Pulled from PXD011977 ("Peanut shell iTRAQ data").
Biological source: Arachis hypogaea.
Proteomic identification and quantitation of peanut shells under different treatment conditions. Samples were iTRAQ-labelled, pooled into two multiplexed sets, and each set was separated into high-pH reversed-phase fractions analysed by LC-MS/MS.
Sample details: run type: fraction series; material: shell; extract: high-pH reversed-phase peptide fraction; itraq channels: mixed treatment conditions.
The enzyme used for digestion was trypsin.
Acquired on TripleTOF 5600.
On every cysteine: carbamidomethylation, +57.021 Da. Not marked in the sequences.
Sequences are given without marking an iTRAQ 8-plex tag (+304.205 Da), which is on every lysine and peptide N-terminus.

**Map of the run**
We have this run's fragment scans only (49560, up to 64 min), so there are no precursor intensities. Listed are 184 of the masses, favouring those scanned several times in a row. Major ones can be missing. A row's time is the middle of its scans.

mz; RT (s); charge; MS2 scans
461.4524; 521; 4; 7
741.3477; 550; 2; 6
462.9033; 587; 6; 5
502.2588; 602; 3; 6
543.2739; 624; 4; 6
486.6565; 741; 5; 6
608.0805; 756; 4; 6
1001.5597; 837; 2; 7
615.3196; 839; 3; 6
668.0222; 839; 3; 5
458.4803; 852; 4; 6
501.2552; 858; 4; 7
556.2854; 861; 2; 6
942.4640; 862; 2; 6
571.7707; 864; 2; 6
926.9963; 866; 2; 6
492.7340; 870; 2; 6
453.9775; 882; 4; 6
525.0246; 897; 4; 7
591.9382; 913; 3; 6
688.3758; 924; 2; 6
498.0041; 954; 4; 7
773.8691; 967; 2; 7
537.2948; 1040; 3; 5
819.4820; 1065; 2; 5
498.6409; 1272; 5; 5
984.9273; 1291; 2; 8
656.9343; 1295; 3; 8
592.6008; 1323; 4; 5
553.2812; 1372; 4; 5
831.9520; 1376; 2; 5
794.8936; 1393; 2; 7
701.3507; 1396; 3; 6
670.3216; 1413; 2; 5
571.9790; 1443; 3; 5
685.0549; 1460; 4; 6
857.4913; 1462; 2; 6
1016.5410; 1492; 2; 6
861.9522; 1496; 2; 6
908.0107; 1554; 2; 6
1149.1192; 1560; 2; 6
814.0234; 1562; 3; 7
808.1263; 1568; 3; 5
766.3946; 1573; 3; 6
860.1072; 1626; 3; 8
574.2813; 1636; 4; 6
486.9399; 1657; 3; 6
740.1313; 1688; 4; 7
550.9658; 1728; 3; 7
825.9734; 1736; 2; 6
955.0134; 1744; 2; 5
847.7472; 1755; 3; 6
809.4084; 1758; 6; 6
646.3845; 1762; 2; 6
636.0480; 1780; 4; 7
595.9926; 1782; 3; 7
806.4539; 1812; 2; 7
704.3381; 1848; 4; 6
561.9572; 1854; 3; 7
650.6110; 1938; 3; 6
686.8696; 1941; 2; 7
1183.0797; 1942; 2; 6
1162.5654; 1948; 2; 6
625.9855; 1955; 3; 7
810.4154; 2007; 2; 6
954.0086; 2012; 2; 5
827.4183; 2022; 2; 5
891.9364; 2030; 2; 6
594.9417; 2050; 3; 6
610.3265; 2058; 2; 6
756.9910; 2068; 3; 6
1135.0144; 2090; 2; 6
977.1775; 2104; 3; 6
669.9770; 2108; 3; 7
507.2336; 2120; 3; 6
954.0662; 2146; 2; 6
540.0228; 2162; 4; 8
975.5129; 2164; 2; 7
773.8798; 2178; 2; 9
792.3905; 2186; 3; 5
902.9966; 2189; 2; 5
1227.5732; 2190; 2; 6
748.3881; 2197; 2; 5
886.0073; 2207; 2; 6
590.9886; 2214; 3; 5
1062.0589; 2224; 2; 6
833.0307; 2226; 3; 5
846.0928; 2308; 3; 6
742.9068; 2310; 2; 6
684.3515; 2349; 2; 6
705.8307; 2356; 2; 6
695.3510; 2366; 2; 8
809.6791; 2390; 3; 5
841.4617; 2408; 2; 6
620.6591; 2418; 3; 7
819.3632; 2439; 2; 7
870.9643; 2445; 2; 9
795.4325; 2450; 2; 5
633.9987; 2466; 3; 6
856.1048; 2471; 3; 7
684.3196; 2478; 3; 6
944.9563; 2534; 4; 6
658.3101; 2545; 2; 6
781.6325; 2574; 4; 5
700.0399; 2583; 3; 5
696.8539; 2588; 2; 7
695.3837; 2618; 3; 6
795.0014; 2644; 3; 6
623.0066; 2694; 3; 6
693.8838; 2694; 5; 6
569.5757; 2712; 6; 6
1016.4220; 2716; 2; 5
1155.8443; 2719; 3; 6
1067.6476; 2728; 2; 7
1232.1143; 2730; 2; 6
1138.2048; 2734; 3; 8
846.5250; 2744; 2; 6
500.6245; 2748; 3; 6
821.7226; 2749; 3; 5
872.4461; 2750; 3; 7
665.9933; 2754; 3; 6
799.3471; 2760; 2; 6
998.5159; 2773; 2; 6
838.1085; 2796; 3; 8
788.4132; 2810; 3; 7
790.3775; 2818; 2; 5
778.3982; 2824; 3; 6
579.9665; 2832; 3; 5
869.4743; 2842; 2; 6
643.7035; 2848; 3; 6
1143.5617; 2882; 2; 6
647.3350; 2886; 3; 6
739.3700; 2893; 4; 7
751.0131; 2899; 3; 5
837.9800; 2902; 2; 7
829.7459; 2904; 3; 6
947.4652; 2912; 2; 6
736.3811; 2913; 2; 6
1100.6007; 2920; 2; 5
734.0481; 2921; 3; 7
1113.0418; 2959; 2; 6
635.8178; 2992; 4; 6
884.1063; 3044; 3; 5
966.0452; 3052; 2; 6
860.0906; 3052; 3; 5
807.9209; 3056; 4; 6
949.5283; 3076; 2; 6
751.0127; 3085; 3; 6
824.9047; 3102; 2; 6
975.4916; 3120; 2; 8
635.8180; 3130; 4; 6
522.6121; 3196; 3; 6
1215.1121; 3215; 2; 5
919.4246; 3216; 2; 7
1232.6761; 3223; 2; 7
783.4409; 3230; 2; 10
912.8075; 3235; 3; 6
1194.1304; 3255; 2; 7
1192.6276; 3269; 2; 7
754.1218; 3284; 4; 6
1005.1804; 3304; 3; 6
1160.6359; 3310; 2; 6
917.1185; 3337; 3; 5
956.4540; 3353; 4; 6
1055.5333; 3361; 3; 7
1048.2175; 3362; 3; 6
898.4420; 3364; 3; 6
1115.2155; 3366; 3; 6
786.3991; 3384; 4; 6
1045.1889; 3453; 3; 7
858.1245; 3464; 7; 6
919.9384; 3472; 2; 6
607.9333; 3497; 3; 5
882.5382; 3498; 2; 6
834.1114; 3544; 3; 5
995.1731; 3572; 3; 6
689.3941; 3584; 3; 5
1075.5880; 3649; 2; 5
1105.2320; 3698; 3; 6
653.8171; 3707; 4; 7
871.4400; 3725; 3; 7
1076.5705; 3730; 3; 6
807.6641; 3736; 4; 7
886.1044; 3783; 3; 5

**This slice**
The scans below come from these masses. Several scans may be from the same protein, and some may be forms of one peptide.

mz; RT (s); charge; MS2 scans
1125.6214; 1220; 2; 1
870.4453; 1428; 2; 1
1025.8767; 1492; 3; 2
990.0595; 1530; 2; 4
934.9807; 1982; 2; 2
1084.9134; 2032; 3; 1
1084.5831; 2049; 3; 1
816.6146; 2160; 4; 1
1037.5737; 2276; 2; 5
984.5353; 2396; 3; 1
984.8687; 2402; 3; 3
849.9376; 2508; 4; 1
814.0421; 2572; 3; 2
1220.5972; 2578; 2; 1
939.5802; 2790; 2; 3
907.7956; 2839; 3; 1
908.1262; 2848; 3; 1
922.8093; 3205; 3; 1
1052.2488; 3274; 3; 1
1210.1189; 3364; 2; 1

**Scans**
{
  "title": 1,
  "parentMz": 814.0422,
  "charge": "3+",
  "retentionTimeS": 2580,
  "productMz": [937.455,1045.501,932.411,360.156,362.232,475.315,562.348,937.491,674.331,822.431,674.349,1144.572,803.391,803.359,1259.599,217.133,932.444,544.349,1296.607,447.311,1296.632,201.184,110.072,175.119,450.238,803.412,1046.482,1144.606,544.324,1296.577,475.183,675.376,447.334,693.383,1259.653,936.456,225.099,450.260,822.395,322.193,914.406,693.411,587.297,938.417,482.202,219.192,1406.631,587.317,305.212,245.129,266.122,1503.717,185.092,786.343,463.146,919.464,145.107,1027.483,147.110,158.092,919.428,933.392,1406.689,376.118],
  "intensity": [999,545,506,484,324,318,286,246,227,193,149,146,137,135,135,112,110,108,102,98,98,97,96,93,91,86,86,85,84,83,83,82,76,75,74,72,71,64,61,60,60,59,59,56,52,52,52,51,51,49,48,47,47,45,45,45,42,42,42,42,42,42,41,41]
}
Leading candidate: GISMEDPFDVIEESHQFR (confident)
Protein: Protein argonaute (Ahy_A04g021608, A0A445DKV8)
Explained peaks:
175.119	y1
322.193	y2
450.238	y3
587.297	y4
674.331	y5
803.391	y6
932.411	y7
1045.501	y8
1144.572	y9
1259.599	y10
1406.689	y11
1503.717	y12
362.232	b1
475.315	b2
562.348	b3
693.383	b4
822.431	b5
937.455	b6
1296.607	b9
158.092	y1-NH3
786.343	y6-NH3
914.406	y7-H2O
1027.483	y8-H2O
544.349	b3-H2O
675.376	b4-H2O
919.464	b6-H2O
217.133	internal-PF-CO
225.099	internal-SH
245.129	internal-PF
266.122	internal-HQ
360.156	internal-DPF
376.118	internal-MED
463.146	internal-SMED
475.183	internal-DPFD
482.202	internal-ESHQ
110.072	imm H
305.212	cleaved tag

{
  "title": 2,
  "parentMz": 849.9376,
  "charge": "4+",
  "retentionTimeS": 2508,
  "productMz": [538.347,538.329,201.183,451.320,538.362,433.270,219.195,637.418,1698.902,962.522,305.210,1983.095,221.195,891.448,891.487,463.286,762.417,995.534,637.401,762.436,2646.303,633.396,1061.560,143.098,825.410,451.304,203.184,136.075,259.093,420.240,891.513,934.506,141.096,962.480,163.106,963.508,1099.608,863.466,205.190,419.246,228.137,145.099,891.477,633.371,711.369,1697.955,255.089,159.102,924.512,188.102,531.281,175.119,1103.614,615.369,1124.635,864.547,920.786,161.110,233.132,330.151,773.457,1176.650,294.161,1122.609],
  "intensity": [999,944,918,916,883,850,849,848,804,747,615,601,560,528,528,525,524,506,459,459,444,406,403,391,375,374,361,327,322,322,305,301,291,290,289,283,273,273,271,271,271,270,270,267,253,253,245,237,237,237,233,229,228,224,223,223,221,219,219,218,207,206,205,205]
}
Leading candidate: QSLEEAVDSSSLKEEYENLVSK (confident)
Protein: acetyl-CoA carboxytransferase (accA2, E6Y6R9)
Explained peaks:
451.320	y1
538.347	y2
637.418	y3
864.547	y5
433.270	b1
633.396	b3
762.436	b4
891.477	b5
962.522	b6
1061.560	b7
1176.650	b8
1983.095	b13
615.369	b3-H2O
1698.902	precursor²⁺
136.075	imm Y
305.210	cleaved tag

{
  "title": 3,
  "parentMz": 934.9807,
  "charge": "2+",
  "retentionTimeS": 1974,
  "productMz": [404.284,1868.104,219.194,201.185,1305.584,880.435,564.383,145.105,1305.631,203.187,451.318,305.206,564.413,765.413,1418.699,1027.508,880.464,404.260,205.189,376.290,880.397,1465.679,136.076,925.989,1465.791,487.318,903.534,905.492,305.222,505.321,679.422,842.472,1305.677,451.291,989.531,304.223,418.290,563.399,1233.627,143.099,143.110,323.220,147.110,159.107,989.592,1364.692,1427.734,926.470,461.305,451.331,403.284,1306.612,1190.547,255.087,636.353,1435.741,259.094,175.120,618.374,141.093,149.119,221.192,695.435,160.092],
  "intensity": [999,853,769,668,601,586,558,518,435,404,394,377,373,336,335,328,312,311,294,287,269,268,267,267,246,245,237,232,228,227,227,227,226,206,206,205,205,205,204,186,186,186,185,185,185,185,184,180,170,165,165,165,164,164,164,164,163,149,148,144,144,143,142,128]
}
Leading candidate: VTMEDFYDIK (confident)
Protein: protein-serine/threonine phosphatase (Ahy_B06g085249, A0A444YTZ2)
Explained peaks:
451.318	y1
564.413	y2
679.422	y3
842.472	y4
989.531	y5
1233.627	y7
1364.692	y8
1465.679	y9
404.284	b1
505.321	b2
636.353	b3
765.413	b4
880.435	b5
1027.508	b6
1190.547	b7
1305.584	b8
1418.699	b9
487.318	b2-H2O
618.374	b3-H2O
376.290	a1
925.989	precursor-H2O²⁺
926.470	precursor-NH3²⁺
136.076	imm Y
305.206	cleaved tag

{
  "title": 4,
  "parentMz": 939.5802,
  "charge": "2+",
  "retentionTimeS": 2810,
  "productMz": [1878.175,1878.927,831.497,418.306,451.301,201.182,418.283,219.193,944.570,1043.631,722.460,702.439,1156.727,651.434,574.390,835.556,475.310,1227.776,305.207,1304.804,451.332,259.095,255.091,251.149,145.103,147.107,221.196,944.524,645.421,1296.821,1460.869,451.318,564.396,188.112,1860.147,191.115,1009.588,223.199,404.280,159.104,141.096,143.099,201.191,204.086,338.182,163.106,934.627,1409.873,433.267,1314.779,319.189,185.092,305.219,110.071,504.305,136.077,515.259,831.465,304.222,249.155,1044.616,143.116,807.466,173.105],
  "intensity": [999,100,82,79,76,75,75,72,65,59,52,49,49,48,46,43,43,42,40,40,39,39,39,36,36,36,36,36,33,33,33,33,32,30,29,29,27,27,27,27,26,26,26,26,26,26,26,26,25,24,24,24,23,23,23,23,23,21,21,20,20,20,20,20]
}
Leading candidate: LGVQELVLASLK (confident)
Protein: Homoserine kinase (Ahy_A02g007762, A0A445EDN7)
Explained peaks:
451.318	y1
564.396	y2
651.434	y3
722.460	y4
835.556	y5
934.627	y6
1304.804	y9
1460.869	y11
418.306	b1
475.310	b2
574.390	b3
702.439	b4
831.497	b5
944.570	b6
1043.631	b7
1156.727	b8
1227.776	b9
1314.779	b10
1296.821	b10-H2O
1409.873	b11-H2O
1878.175	precursor
305.207	cleaved tag

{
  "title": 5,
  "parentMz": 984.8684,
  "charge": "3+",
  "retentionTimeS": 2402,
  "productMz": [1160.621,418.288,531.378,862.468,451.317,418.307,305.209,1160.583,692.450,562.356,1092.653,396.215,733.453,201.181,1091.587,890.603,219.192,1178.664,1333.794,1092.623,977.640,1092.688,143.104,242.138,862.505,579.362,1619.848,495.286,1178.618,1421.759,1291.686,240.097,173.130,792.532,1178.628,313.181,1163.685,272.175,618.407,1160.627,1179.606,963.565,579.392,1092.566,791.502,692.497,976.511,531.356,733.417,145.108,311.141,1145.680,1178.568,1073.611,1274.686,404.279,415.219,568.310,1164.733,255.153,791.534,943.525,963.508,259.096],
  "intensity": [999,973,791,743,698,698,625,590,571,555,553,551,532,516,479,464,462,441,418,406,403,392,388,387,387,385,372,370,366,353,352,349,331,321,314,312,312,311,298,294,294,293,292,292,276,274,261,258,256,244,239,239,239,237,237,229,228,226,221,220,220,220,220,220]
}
Leading candidate: LLSDETQSIEQAGLAN[+0.9840]SVVIQK (confident)
Protein: UBX domain-containing protein (Ahy_B01g056071, A0A445AXX4)
Explained peaks:
451.317	y1
579.362	y2
692.450	y3
791.534	y4
890.603	y5
977.640	y6
1092.653	y7
1163.685	y8
1333.794	y10
418.288	b1
531.378	b2
618.407	b3
733.453	b4
862.468	b5
963.508	b6
1091.587	b7
1178.618	b8
1291.686	b9
1619.848	b12
562.356	y2-NH3
1145.680	y8-H2O
1073.611	b7-H2O
1160.621	b8-H2O
1274.686	b9-NH3
313.181	internal-AGLA
305.209	cleaved tag
1179.606	b8 13C

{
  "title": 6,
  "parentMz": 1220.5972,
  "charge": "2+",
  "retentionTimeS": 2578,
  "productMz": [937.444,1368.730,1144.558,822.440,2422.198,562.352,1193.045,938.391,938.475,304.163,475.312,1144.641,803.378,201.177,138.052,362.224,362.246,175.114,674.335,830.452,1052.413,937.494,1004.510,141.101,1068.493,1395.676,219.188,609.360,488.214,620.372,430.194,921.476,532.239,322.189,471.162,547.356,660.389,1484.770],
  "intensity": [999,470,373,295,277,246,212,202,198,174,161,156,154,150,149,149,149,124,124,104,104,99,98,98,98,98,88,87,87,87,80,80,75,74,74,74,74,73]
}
The same neutral mass as scan 1, in a different charge state and at about the same time. Shared peaks include that scan's b3, b5, b6, y1, y2, y5, y6 and y9.
Leading candidate: GISMEDPFDVIEESHQFR (confident)
Protein: Protein argonaute (Ahy_A04g021608, A0A445DKV8)
Explained peaks:
175.114	y1
322.189	y2
674.335	y5
803.378	y6
1144.558	y9
362.224	b1
475.312	b2
562.352	b3
822.440	b5
937.444	b6
1395.676	b10

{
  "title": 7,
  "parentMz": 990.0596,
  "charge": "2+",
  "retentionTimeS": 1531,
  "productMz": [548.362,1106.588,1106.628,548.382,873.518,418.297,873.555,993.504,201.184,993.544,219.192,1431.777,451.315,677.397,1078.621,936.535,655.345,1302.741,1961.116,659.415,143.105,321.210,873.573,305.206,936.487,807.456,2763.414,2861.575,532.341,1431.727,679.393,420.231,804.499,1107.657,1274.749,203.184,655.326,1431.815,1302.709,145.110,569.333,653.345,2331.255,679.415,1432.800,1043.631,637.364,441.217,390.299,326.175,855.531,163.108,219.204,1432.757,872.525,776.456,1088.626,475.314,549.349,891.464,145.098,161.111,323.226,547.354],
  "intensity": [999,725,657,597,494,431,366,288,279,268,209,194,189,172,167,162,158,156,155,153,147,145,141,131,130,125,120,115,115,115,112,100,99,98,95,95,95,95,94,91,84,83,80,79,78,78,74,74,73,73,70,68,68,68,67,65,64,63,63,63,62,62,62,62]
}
Leading candidate: IGGFQEGIPVEPK (confident)
Protein: acetyl-CoA carboxytransferase (accA2, E6Y6R9)
Explained peaks:
451.315	y1
548.362	y2
677.397	y3
776.456	y4
873.518	y5
1043.631	y7
418.297	b1
475.314	b2
532.341	b3
679.415	b4
807.456	b5
936.487	b6
993.544	b7
1106.628	b8
1302.741	b10
1431.777	b11
659.415	y3-H2O
855.531	y5-H2O
1088.626	b8-H2O
390.299	a1
1078.621	a8
305.206	cleaved tag
1432.757	b11 13C
1432.800	b11 13C

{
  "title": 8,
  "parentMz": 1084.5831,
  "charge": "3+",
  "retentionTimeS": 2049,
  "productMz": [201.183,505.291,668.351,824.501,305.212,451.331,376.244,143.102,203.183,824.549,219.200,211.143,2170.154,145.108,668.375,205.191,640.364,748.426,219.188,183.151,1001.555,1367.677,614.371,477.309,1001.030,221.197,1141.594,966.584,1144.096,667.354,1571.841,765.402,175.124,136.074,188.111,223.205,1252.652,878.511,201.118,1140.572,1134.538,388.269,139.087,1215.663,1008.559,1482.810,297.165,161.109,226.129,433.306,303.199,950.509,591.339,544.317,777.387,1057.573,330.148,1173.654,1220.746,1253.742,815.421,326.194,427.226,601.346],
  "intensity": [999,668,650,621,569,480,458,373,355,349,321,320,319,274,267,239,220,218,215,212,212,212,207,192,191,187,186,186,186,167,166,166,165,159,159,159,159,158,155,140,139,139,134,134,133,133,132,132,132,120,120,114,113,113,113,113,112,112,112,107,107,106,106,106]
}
Leading candidate: AEYPIFDKVDVNGNDAAPLYK (confident)
Protein: Glutathione peroxidase (Ahy_B03g064099, A0A444ZYV6)
Explained peaks:
451.331	y1
614.371	y2
824.501	y4
966.584	y6
1252.652	y9
376.244	b1
505.291	b2
668.351	b3
765.402	b4
878.511	b5
1140.572	b7
433.306	y1-H2O
477.309	a2
640.364	a3
136.074	imm Y
305.212	cleaved tag
1141.594	b7 13C

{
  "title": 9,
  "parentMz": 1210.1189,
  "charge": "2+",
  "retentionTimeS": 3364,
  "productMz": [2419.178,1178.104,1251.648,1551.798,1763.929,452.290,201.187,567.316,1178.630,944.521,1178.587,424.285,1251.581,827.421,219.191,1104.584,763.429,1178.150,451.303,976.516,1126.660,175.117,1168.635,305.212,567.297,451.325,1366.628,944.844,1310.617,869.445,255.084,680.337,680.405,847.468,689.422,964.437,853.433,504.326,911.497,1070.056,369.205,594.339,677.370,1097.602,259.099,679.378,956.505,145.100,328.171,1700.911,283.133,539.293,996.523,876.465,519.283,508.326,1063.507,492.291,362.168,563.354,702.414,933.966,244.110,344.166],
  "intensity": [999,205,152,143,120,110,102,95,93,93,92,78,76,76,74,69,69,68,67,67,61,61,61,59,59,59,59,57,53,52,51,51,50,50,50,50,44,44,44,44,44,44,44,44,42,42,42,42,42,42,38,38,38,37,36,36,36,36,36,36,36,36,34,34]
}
Leading candidate: FDLM[+15.9949]LLDMGSEGQVAGLFR (confident)
Protein: Glucosamine/galactosamine-6-phosphate isomerase domain-containing protein (Ahy_A07g034189, A0A445CB67)
Explained peaks:
175.117	y1
492.291	y4
847.468	y8
976.516	y9
1251.648	y12
1366.628	y13
452.290	b1
567.316	b2
680.405	b3
827.421	b4
1168.635	b7
763.429	b4-CH4SO
424.285	a1
539.293	a2
1178.104	precursor-CH4SO²⁺
305.212	cleaved tag
1178.587	precursor-CH4SO²⁺ 13C

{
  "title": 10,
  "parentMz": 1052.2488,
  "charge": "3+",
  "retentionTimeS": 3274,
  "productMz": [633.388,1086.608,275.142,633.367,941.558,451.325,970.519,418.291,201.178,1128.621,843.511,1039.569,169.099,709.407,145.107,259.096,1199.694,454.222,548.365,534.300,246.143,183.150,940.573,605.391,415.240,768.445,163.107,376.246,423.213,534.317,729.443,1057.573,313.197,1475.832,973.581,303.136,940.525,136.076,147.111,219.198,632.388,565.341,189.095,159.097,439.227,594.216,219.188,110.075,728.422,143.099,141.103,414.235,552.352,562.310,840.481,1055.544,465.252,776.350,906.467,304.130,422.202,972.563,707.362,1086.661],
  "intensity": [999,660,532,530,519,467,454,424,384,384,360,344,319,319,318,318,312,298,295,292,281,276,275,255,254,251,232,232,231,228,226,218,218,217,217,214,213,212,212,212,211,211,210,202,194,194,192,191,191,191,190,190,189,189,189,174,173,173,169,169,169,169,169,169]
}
Leading candidate: ATGVPIENILYLGGPNIASEIYNK (confident)
Protein: Glycerol-3-phosphate dehydrogenase [NAD(+)] (Ahy_A03g016046, A0A445E242)
Explained peaks:
451.325	y1
565.341	y2
728.422	y3
970.519	y5
1057.573	y6
1128.621	y7
840.481	y13²⁺
376.246	b1
534.317	b3
633.388	b4
843.511	b6
972.563	b7
1086.608	b8
1199.694	b9
1475.832	b11
1039.569	y6-H2O
605.391	a4
454.222	internal-PIEN
136.076	imm Y

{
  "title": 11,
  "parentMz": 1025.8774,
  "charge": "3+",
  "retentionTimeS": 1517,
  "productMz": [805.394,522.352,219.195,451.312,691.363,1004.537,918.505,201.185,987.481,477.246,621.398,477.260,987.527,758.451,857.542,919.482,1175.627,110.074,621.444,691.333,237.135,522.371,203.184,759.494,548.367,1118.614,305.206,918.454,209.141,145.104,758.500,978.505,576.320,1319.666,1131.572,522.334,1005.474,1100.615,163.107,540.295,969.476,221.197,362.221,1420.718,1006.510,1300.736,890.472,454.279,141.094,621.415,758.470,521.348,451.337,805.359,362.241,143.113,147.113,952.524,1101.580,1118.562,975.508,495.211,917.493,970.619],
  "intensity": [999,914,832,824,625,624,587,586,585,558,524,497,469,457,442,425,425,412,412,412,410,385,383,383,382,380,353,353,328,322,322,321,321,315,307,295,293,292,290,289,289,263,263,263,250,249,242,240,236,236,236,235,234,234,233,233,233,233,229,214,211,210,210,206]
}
Leading candidate: GDVN[+0.9840]NISIGSGTNIQDNTLVHVAK (probable); GDVNN[+0.9840]ISIGSGTNIQDNTLVHVAK (unlikely)
The doubt is over which residue is modified.
Protein: Uncharacterized protein (Ahy_Scaffold1g106726, A0A444WRN4)
Explained peaks (top candidate):
451.312	y1
522.352	y2
621.415	y3
758.470	y4
857.542	y5
970.619	y6
1300.736	y9
362.241	b1
477.260	b2
576.320	b3
691.363	b4
805.394	b5
918.505	b6
1005.474	b7
1118.614	b8
1175.627	b9
1319.666	b11
1420.718	b12
987.527	b7-H2O
1100.615	b8-H2O
1101.580	b8-NH3
890.472	a6
110.074	imm H
305.206	cleaved tag

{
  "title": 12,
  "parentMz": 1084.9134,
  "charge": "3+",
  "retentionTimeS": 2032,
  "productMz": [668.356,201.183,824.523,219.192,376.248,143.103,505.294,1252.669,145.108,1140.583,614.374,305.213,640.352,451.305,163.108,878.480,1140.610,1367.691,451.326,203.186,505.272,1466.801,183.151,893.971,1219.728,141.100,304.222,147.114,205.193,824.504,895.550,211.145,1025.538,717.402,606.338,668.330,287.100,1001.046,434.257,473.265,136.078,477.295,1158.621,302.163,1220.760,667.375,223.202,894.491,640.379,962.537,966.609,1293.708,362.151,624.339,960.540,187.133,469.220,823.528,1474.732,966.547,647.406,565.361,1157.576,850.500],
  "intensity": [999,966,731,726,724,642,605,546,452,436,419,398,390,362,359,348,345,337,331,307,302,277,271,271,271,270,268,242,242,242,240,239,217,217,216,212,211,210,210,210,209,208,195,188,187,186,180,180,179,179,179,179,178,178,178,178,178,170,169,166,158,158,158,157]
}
Relative to scan 8, this peptide measures about 0.99 Da heavier. The peaks in common include scan 8's b1, b2, b3, b7, y1, y2 and y9.
Leading candidate: AEYPIFDKVDVN[+0.9840]GNDAAPLYK (probable)
Protein: Glutathione peroxidase (Ahy_B03g064099, A0A444ZYV6)
Explained peaks:
451.326	y1
614.374	y2
824.523	y4
895.550	y5
966.609	y6
1252.669	y9
1367.691	y10
1466.801	y11
376.248	b1
505.294	b2
668.356	b3
878.480	b5
1025.538	b6
1140.583	b7
893.971	b10²⁺
1001.046	b12²⁺
477.295	a2
640.352	a3
850.500	a5
287.100	internal-N[+0.9840]GN
647.406	internal-DKV
136.078	imm Y
305.213	cleaved tag

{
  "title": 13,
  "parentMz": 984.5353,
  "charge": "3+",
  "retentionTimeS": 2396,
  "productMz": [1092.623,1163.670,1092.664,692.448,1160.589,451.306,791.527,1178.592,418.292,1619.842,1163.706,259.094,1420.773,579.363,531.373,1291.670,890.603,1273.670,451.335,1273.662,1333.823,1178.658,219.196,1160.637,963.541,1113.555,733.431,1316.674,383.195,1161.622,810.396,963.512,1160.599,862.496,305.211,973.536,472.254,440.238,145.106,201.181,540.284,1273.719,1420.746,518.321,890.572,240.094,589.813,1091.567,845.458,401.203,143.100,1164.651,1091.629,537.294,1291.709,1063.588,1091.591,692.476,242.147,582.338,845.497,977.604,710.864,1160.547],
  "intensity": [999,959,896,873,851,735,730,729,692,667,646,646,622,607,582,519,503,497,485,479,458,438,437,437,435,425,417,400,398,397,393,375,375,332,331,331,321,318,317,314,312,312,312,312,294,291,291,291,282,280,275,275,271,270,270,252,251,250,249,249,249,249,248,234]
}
Against scan 5, the neutral mass is about 1.00 Da lighter. The peaks in common include that scan's b8, b9, b12, y1, y2, y3, y4 and y5. Shifted by that mass: that scan's y7 to 1091.629.
Leading candidate: LLSDETQSIEQAGLANSVVIQK (confident)
Protein: UBX domain-containing protein (Ahy_B01g056071, A0A445AXX4)
Explained peaks:
451.306	y1
579.363	y2
692.448	y3
791.527	y4
890.603	y5
977.604	y6
1091.629	y7
845.458	y21³⁺
418.292	b1
531.373	b2
733.431	b4
862.496	b5
963.541	b6
1091.591	b7
1178.592	b8
1291.709	b9
1420.746	b10
1619.842	b12
1160.599	b8-H2O
1161.622	b8-NH3
1273.670	b9-H2O
1063.588	a7
242.147	internal-AGL
305.211	cleaved tag

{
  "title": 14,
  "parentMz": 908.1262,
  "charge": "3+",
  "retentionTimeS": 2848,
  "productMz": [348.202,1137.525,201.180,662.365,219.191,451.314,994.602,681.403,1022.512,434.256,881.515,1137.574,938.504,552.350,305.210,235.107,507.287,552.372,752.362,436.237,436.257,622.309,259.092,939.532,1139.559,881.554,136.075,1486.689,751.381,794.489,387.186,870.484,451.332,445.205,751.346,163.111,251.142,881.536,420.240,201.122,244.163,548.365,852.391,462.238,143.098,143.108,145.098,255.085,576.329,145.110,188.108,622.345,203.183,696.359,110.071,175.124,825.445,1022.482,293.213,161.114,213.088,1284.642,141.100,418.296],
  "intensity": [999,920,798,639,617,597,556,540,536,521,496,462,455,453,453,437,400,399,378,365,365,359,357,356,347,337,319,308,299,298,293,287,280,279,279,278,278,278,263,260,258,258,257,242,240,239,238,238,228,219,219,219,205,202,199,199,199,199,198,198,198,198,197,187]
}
Leading candidate: MAN[+0.9840]ETGLDFSDQILSLETK at M+1 (probable)
Protein: acetyl-CoA carboxytransferase (accA2, E6Y6R9)
Explained peaks:
451.314	y1
552.372	y2
681.403	y3
794.489	y4
881.515	y5
994.602	y6
436.257	b1
507.287	b2
622.309	b3
751.346	b4
852.391	b5
1022.512	b7
1137.525	b8
1284.642	b9
1486.689	b11
387.186	internal-TGLD
305.210	cleaved tag
752.362	b4 13C

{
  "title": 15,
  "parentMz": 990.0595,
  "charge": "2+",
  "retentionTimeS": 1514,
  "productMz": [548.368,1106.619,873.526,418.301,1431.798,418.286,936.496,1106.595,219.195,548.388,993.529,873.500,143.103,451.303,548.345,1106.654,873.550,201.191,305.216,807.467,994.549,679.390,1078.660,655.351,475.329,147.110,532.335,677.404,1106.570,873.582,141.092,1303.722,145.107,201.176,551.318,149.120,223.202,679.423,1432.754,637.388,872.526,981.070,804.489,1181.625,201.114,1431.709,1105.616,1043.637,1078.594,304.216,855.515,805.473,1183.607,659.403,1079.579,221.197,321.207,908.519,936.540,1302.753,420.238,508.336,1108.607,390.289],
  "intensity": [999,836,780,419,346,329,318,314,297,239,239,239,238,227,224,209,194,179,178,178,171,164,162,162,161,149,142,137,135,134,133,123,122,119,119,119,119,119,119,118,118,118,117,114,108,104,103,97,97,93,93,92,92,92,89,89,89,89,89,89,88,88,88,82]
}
Same precursor as scan 7 and at about the same time. The peaks in common include scan 7's b7, b8, b10, b11, y2, y3, y5 and y7.
Leading candidate: IGGFQEGIPVEPK (confident)
Protein: acetyl-CoA carboxytransferase (accA2, E6Y6R9)
Explained peaks:
451.303	y1
548.368	y2
677.404	y3
873.526	y5
1043.637	y7
418.301	b1
475.329	b2
532.335	b3
679.423	b4
807.467	b5
936.496	b6
993.529	b7
1106.619	b8
1302.753	b10
1431.798	b11
659.403	y3-H2O
855.515	y5-H2O
390.289	a1
908.519	a6
981.070	precursor-H2O²⁺
305.216	cleaved tag

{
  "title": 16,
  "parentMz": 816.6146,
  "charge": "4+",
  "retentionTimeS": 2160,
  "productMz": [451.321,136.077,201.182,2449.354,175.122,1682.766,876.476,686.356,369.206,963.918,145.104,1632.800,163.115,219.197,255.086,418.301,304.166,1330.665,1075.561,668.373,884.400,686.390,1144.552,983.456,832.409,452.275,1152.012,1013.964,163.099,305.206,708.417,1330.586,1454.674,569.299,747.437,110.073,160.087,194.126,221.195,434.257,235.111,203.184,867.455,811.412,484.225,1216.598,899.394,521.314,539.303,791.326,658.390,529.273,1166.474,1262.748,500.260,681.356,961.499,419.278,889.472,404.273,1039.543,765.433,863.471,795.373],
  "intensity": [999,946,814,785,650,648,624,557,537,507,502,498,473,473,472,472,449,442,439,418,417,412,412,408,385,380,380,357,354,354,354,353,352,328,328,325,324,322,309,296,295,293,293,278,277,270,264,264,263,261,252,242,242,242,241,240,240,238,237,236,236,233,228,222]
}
Leading candidate: FSFFQGGYVEDLDNQEHVEEERER (probable)
Protein: 2-(3-amino-3-carboxypropyl)histidine synthase subunit 2 (Ahy_A07g037388, A0A445CIP2)
Explained peaks:
175.122	y1
304.166	y2
1454.674	y11
1682.766	y13
899.394	y14²⁺
963.918	y15²⁺
1152.012	y19²⁺
452.275	b1
539.303	b2
686.390	b3
961.499	b5
1075.561	b7
521.314	b2-H2O
668.373	b3-H2O
658.390	a3
110.073	imm H
136.077	imm Y

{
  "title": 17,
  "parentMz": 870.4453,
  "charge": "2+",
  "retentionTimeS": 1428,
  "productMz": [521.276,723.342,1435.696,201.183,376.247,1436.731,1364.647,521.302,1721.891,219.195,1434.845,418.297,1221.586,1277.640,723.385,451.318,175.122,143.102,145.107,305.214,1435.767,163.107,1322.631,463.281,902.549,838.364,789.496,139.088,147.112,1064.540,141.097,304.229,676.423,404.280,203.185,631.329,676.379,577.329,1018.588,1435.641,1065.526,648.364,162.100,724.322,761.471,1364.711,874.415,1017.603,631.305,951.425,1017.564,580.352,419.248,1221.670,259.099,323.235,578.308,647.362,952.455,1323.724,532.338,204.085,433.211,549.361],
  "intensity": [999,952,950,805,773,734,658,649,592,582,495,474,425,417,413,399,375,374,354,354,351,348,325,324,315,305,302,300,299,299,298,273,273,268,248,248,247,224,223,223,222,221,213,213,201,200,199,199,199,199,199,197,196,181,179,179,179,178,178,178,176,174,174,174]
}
Leading candidate: ASNVLLDSDFQAR (confident)
Protein: PTI1-like tyrosine-protein kinase (Ahy_B09g094687, A0A444XCK1)
Explained peaks:
175.122	y1
521.276	y4
723.342	y6
838.364	y7
951.425	y8
1064.540	y9
1277.640	y11
1364.711	y12
376.247	b1
463.281	b2
577.329	b3
676.379	b4
789.496	b5
902.549	b6
1017.603	b7
761.471	a5
305.214	cleaved tag
1065.526	y9 13C

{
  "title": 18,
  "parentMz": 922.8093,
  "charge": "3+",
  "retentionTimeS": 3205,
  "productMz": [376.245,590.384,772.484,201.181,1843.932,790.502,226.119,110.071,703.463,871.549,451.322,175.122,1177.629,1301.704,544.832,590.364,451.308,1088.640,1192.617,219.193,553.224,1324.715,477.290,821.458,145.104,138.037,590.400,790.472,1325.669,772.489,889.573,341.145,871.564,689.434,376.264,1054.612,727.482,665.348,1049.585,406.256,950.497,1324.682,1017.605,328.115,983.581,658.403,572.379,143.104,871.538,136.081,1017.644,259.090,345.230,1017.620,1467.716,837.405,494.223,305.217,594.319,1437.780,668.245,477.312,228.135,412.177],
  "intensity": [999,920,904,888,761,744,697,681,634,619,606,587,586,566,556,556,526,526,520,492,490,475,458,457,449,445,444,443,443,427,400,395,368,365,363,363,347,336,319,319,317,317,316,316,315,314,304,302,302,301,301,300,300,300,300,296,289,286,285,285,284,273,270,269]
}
Leading candidate: AITVFSPDGHLFQVEYALEAVR (confident)
Protein: Proteasome subunit alpha type (Ahy_A01g003955, A0A445EUM0)
Explained peaks:
175.122	y1
345.230	y3
658.403	y6
821.458	y7
950.497	y8
1049.585	y9
1177.629	y10
1324.682	y11
1437.780	y12
1843.932	y16
376.245	b1
590.384	b3
689.434	b4
1192.617	b9
665.348	b10²⁺
572.379	b3-H2O
110.071	imm H
305.217	cleaved tag
1325.669	y11 13C

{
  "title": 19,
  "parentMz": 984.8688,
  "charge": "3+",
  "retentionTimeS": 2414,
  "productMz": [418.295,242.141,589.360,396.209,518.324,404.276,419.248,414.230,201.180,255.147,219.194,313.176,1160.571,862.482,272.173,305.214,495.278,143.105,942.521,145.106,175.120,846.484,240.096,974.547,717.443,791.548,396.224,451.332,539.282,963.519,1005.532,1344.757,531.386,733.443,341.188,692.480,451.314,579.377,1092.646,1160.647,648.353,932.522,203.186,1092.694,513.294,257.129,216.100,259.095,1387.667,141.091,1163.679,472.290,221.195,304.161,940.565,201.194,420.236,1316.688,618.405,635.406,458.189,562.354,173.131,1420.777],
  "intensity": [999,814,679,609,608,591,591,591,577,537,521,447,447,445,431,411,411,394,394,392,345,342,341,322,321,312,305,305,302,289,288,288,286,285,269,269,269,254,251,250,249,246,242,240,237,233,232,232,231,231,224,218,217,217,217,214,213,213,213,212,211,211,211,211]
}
The same precursor as scan 5 and at about the same time. Shared peaks include scan 5's b4, b5, b6, y1, y2, y4, y7 and y8.
Leading candidate: LLSDETQSIEQAGLAN[+0.9840]SVVIQK (probable)
Protein: UBX domain-containing protein (Ahy_B01g056071, A0A445AXX4)
Explained peaks:
451.314	y1
579.377	y2
692.480	y3
791.548	y4
1092.646	y7
1163.679	y8
418.295	b1
531.386	b2
618.405	b3
733.443	b4
862.482	b5
963.519	b6
1420.777	b10
562.354	y2-NH3
1160.647	b8-H2O
257.129	internal-QAG
305.214	cleaved tag

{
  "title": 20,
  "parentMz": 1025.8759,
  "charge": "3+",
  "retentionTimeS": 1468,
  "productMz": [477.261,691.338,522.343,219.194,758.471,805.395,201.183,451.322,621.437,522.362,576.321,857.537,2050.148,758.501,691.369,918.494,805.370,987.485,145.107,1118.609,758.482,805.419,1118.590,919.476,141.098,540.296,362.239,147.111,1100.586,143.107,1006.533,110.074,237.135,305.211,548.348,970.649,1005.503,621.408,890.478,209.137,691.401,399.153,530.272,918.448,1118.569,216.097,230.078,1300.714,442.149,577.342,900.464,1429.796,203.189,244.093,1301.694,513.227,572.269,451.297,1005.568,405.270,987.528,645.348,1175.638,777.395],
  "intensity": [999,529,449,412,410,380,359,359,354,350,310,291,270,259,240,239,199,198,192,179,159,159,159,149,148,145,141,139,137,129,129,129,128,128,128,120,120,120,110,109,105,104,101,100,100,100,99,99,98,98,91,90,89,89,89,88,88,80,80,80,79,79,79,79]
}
The same precursor as scan 11. Recurring here: scan 11's b6, b8, b9, y1, y2, y4, y5 and y9.
Leading candidate: GDVN[+0.9840]NISIGSGTNIQDNTLVHVAK (probable); GDVNN[+0.9840]ISIGSGTNIQDNTLVHVAK (unlikely)
The doubt is over which residue is modified.
Protein: Uncharacterized protein (Ahy_Scaffold1g106726, A0A444WRN4)
Explained peaks (top candidate):
451.322	y1
522.362	y2
621.437	y3
758.482	y4
857.537	y5
970.649	y6
1300.714	y9
362.239	b1
477.261	b2
576.321	b3
691.369	b4
805.395	b5
918.494	b6
1005.503	b7
1118.590	b8
1175.638	b9
900.464	b6-H2O
987.485	b7-H2O
1100.586	b8-H2O
1301.694	b11-H2O
548.348	a3
209.137	internal-VH-CO
216.097	internal-TN
230.078	internal-N[+0.9840]N
237.135	internal-VH
244.093	internal-QD
110.074	imm H
305.211	cleaved tag

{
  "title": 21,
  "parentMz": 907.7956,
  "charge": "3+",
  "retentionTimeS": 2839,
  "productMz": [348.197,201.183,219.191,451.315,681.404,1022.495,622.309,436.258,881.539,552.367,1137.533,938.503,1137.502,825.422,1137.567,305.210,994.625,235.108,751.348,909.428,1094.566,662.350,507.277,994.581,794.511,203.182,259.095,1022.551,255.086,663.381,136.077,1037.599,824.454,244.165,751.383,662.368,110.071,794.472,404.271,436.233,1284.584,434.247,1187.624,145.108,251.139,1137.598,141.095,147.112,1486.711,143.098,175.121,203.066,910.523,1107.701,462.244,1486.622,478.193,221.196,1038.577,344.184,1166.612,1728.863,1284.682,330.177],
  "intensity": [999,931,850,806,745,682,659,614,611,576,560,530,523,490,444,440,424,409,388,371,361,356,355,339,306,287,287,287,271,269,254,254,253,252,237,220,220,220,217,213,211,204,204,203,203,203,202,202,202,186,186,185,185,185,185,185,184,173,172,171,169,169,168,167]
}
Leading candidate: MAN[+0.9840]ETGLDFSDQILSLETK (confident)
Protein: acetyl-CoA carboxytransferase (accA2, E6Y6R9)
Explained peaks:
451.315	y1
552.367	y2
681.404	y3
794.511	y4
881.539	y5
994.625	y6
1107.701	y7
436.258	b1
507.277	b2
622.309	b3
751.348	b4
909.428	b6
1022.495	b7
1137.533	b8
1284.584	b9
1486.711	b11
663.381	y3-H2O
344.184	internal-LET
478.193	internal-FSDQ
305.210	cleaved tag

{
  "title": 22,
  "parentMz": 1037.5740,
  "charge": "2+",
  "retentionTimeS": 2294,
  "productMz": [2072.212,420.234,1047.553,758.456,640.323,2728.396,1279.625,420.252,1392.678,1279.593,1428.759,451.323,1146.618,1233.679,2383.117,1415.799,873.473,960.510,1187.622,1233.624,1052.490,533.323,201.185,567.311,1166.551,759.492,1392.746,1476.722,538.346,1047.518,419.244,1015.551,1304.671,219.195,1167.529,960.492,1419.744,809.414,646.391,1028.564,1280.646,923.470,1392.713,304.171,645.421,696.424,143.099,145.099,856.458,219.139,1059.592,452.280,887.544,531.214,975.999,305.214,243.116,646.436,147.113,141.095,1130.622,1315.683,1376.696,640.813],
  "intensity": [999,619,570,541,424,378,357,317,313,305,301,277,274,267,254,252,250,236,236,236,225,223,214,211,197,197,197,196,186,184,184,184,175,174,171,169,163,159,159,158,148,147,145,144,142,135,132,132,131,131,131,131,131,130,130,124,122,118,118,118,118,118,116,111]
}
Leading candidate: NLILQGDATFSASK at M+1 (probable)
Protein: Alpha-methyl-mannoside-specific lectin (Q70DJ5)
Explained peaks:
451.323	y1
538.346	y2
696.424	y4
1015.551	y7
1130.622	y8
1187.622	y9
1315.683	y10
1428.759	y11
419.244	b1
645.421	b3
1028.564	precursor-NH3²⁺
305.214	cleaved tag

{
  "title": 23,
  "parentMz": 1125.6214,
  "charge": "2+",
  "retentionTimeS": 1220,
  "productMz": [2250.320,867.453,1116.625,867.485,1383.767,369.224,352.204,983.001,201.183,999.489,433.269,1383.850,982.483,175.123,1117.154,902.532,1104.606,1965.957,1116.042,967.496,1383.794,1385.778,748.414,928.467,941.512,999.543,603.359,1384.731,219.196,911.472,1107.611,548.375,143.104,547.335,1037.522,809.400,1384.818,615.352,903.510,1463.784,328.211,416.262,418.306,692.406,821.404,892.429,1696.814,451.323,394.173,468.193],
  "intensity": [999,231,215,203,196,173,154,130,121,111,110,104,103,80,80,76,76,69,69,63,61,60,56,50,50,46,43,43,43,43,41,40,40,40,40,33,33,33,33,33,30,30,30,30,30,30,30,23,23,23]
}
Leading candidate: QLGAVERPLDQLQEPPR (possible); QLGAVERPIDQLQEPPR (possible)
These differ only by I and L, which have the same mass.
Protein: UBX domain-containing protein (Ahy_B01g056071, A0A445AXX4)
Explained peaks (top candidate):
175.123	y1
369.224	y3
867.453	y7
982.483	y8
433.269	b1
603.359	b3
902.532	b6
1383.794	b10
692.406	b10²⁺
941.512	b14²⁺
352.204	y3-NH3
1116.625	precursor-H2O²⁺
1117.154	precursor-NH3²⁺
1384.818	b10 13C

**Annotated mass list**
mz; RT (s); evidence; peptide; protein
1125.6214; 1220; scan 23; QLGAVERPLDQLQEPPR (I or L uncertain); UBX domain-containing protein (A0A445AXX4)
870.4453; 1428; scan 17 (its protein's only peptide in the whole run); ASNVLLDSDFQAR; PTI1-like tyrosine-protein kinase (A0A444XCK1) (rests on one peptide)
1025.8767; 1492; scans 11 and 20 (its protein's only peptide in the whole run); GDVN[+0.9840]NISIGSGTNIQDNTLVHVAK (site uncertain); Uncharacterized protein (A0A444WRN4) (rests on one peptide)
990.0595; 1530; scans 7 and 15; IGGFQEGIPVEPK; accA2
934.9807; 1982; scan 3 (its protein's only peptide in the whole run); VTMEDFYDIK; protein-serine/threonine phosphatase (A0A444YTZ2) (rests on one peptide)
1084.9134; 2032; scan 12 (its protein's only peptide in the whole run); AEYPIFDKVDVN[+0.9840]GNDAAPLYK; Glutathione peroxidase (A0A444ZYV6) (rests on one peptide)
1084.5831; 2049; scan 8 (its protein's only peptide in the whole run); AEYPIFDKVDVNGNDAAPLYK; Glutathione peroxidase (A0A444ZYV6) (rests on one peptide)
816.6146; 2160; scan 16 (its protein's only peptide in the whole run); FSFFQGGYVEDLDNQEHVEEERER; 2-(3-amino-3-carboxypropyl)histidine synthase subunit 2 (A0A445CIP2) (rests on one peptide)
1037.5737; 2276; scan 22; NLILQGDATFSASK at M+1; Alpha-methyl-mannoside-specific lectin (Q70DJ5)
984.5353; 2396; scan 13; LLSDETQSIEQAGLANSVVIQK; UBX domain-containing protein (A0A445AXX4)
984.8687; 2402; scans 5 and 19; LLSDETQSIEQAGLAN[+0.9840]SVVIQK; UBX domain-containing protein (A0A445AXX4)
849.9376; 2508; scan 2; QSLEEAVDSSSLKEEYENLVSK; accA2
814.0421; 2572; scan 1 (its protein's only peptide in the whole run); GISMEDPFDVIEESHQFR; Protein argonaute (A0A445DKV8) (rests on one peptide)
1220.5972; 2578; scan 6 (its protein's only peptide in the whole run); GISMEDPFDVIEESHQFR; Protein argonaute (A0A445DKV8) (rests on one peptide)
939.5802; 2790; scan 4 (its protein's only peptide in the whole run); LGVQELVLASLK; Homoserine kinase (A0A445EDN7) (rests on one peptide)
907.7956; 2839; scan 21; MAN[+0.9840]ETGLDFSDQILSLETK; accA2
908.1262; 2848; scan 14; MAN[+0.9840]ETGLDFSDQILSLETK at M+1; accA2
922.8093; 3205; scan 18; AITVFSPDGHLFQVEYALEAVR; Proteasome subunit alpha type (A0A445EUM0)
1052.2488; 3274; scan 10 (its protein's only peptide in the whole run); ATGVPIENILYLGGPNIASEIYNK; Glycerol-3-phosphate dehydrogenase [NAD(+)] (A0A445E242) (rests on one peptide)
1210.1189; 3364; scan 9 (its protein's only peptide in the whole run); FDLM[+15.9949]LLDMGSEGQVAGLFR; Glucosamine/galactosamine-6-phosphate isomerase domain-containing protein (A0A445CB67) (rests on one peptide)

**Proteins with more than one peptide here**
- Scans 2, 7, 14, 15 and 21: 3 peptides of acetyl-CoA carboxytransferase (accA2, E6Y6R9). These scans cover residues 112-130, 400-412 and 704-725 of its 753 residues.
- Scans 5, 13, 19 and 23: 2 peptides of UBX domain-containing protein (Ahy_B01g056071, A0A445AXX4). These scans cover residues 71-87 and 278-299 of its 300 residues.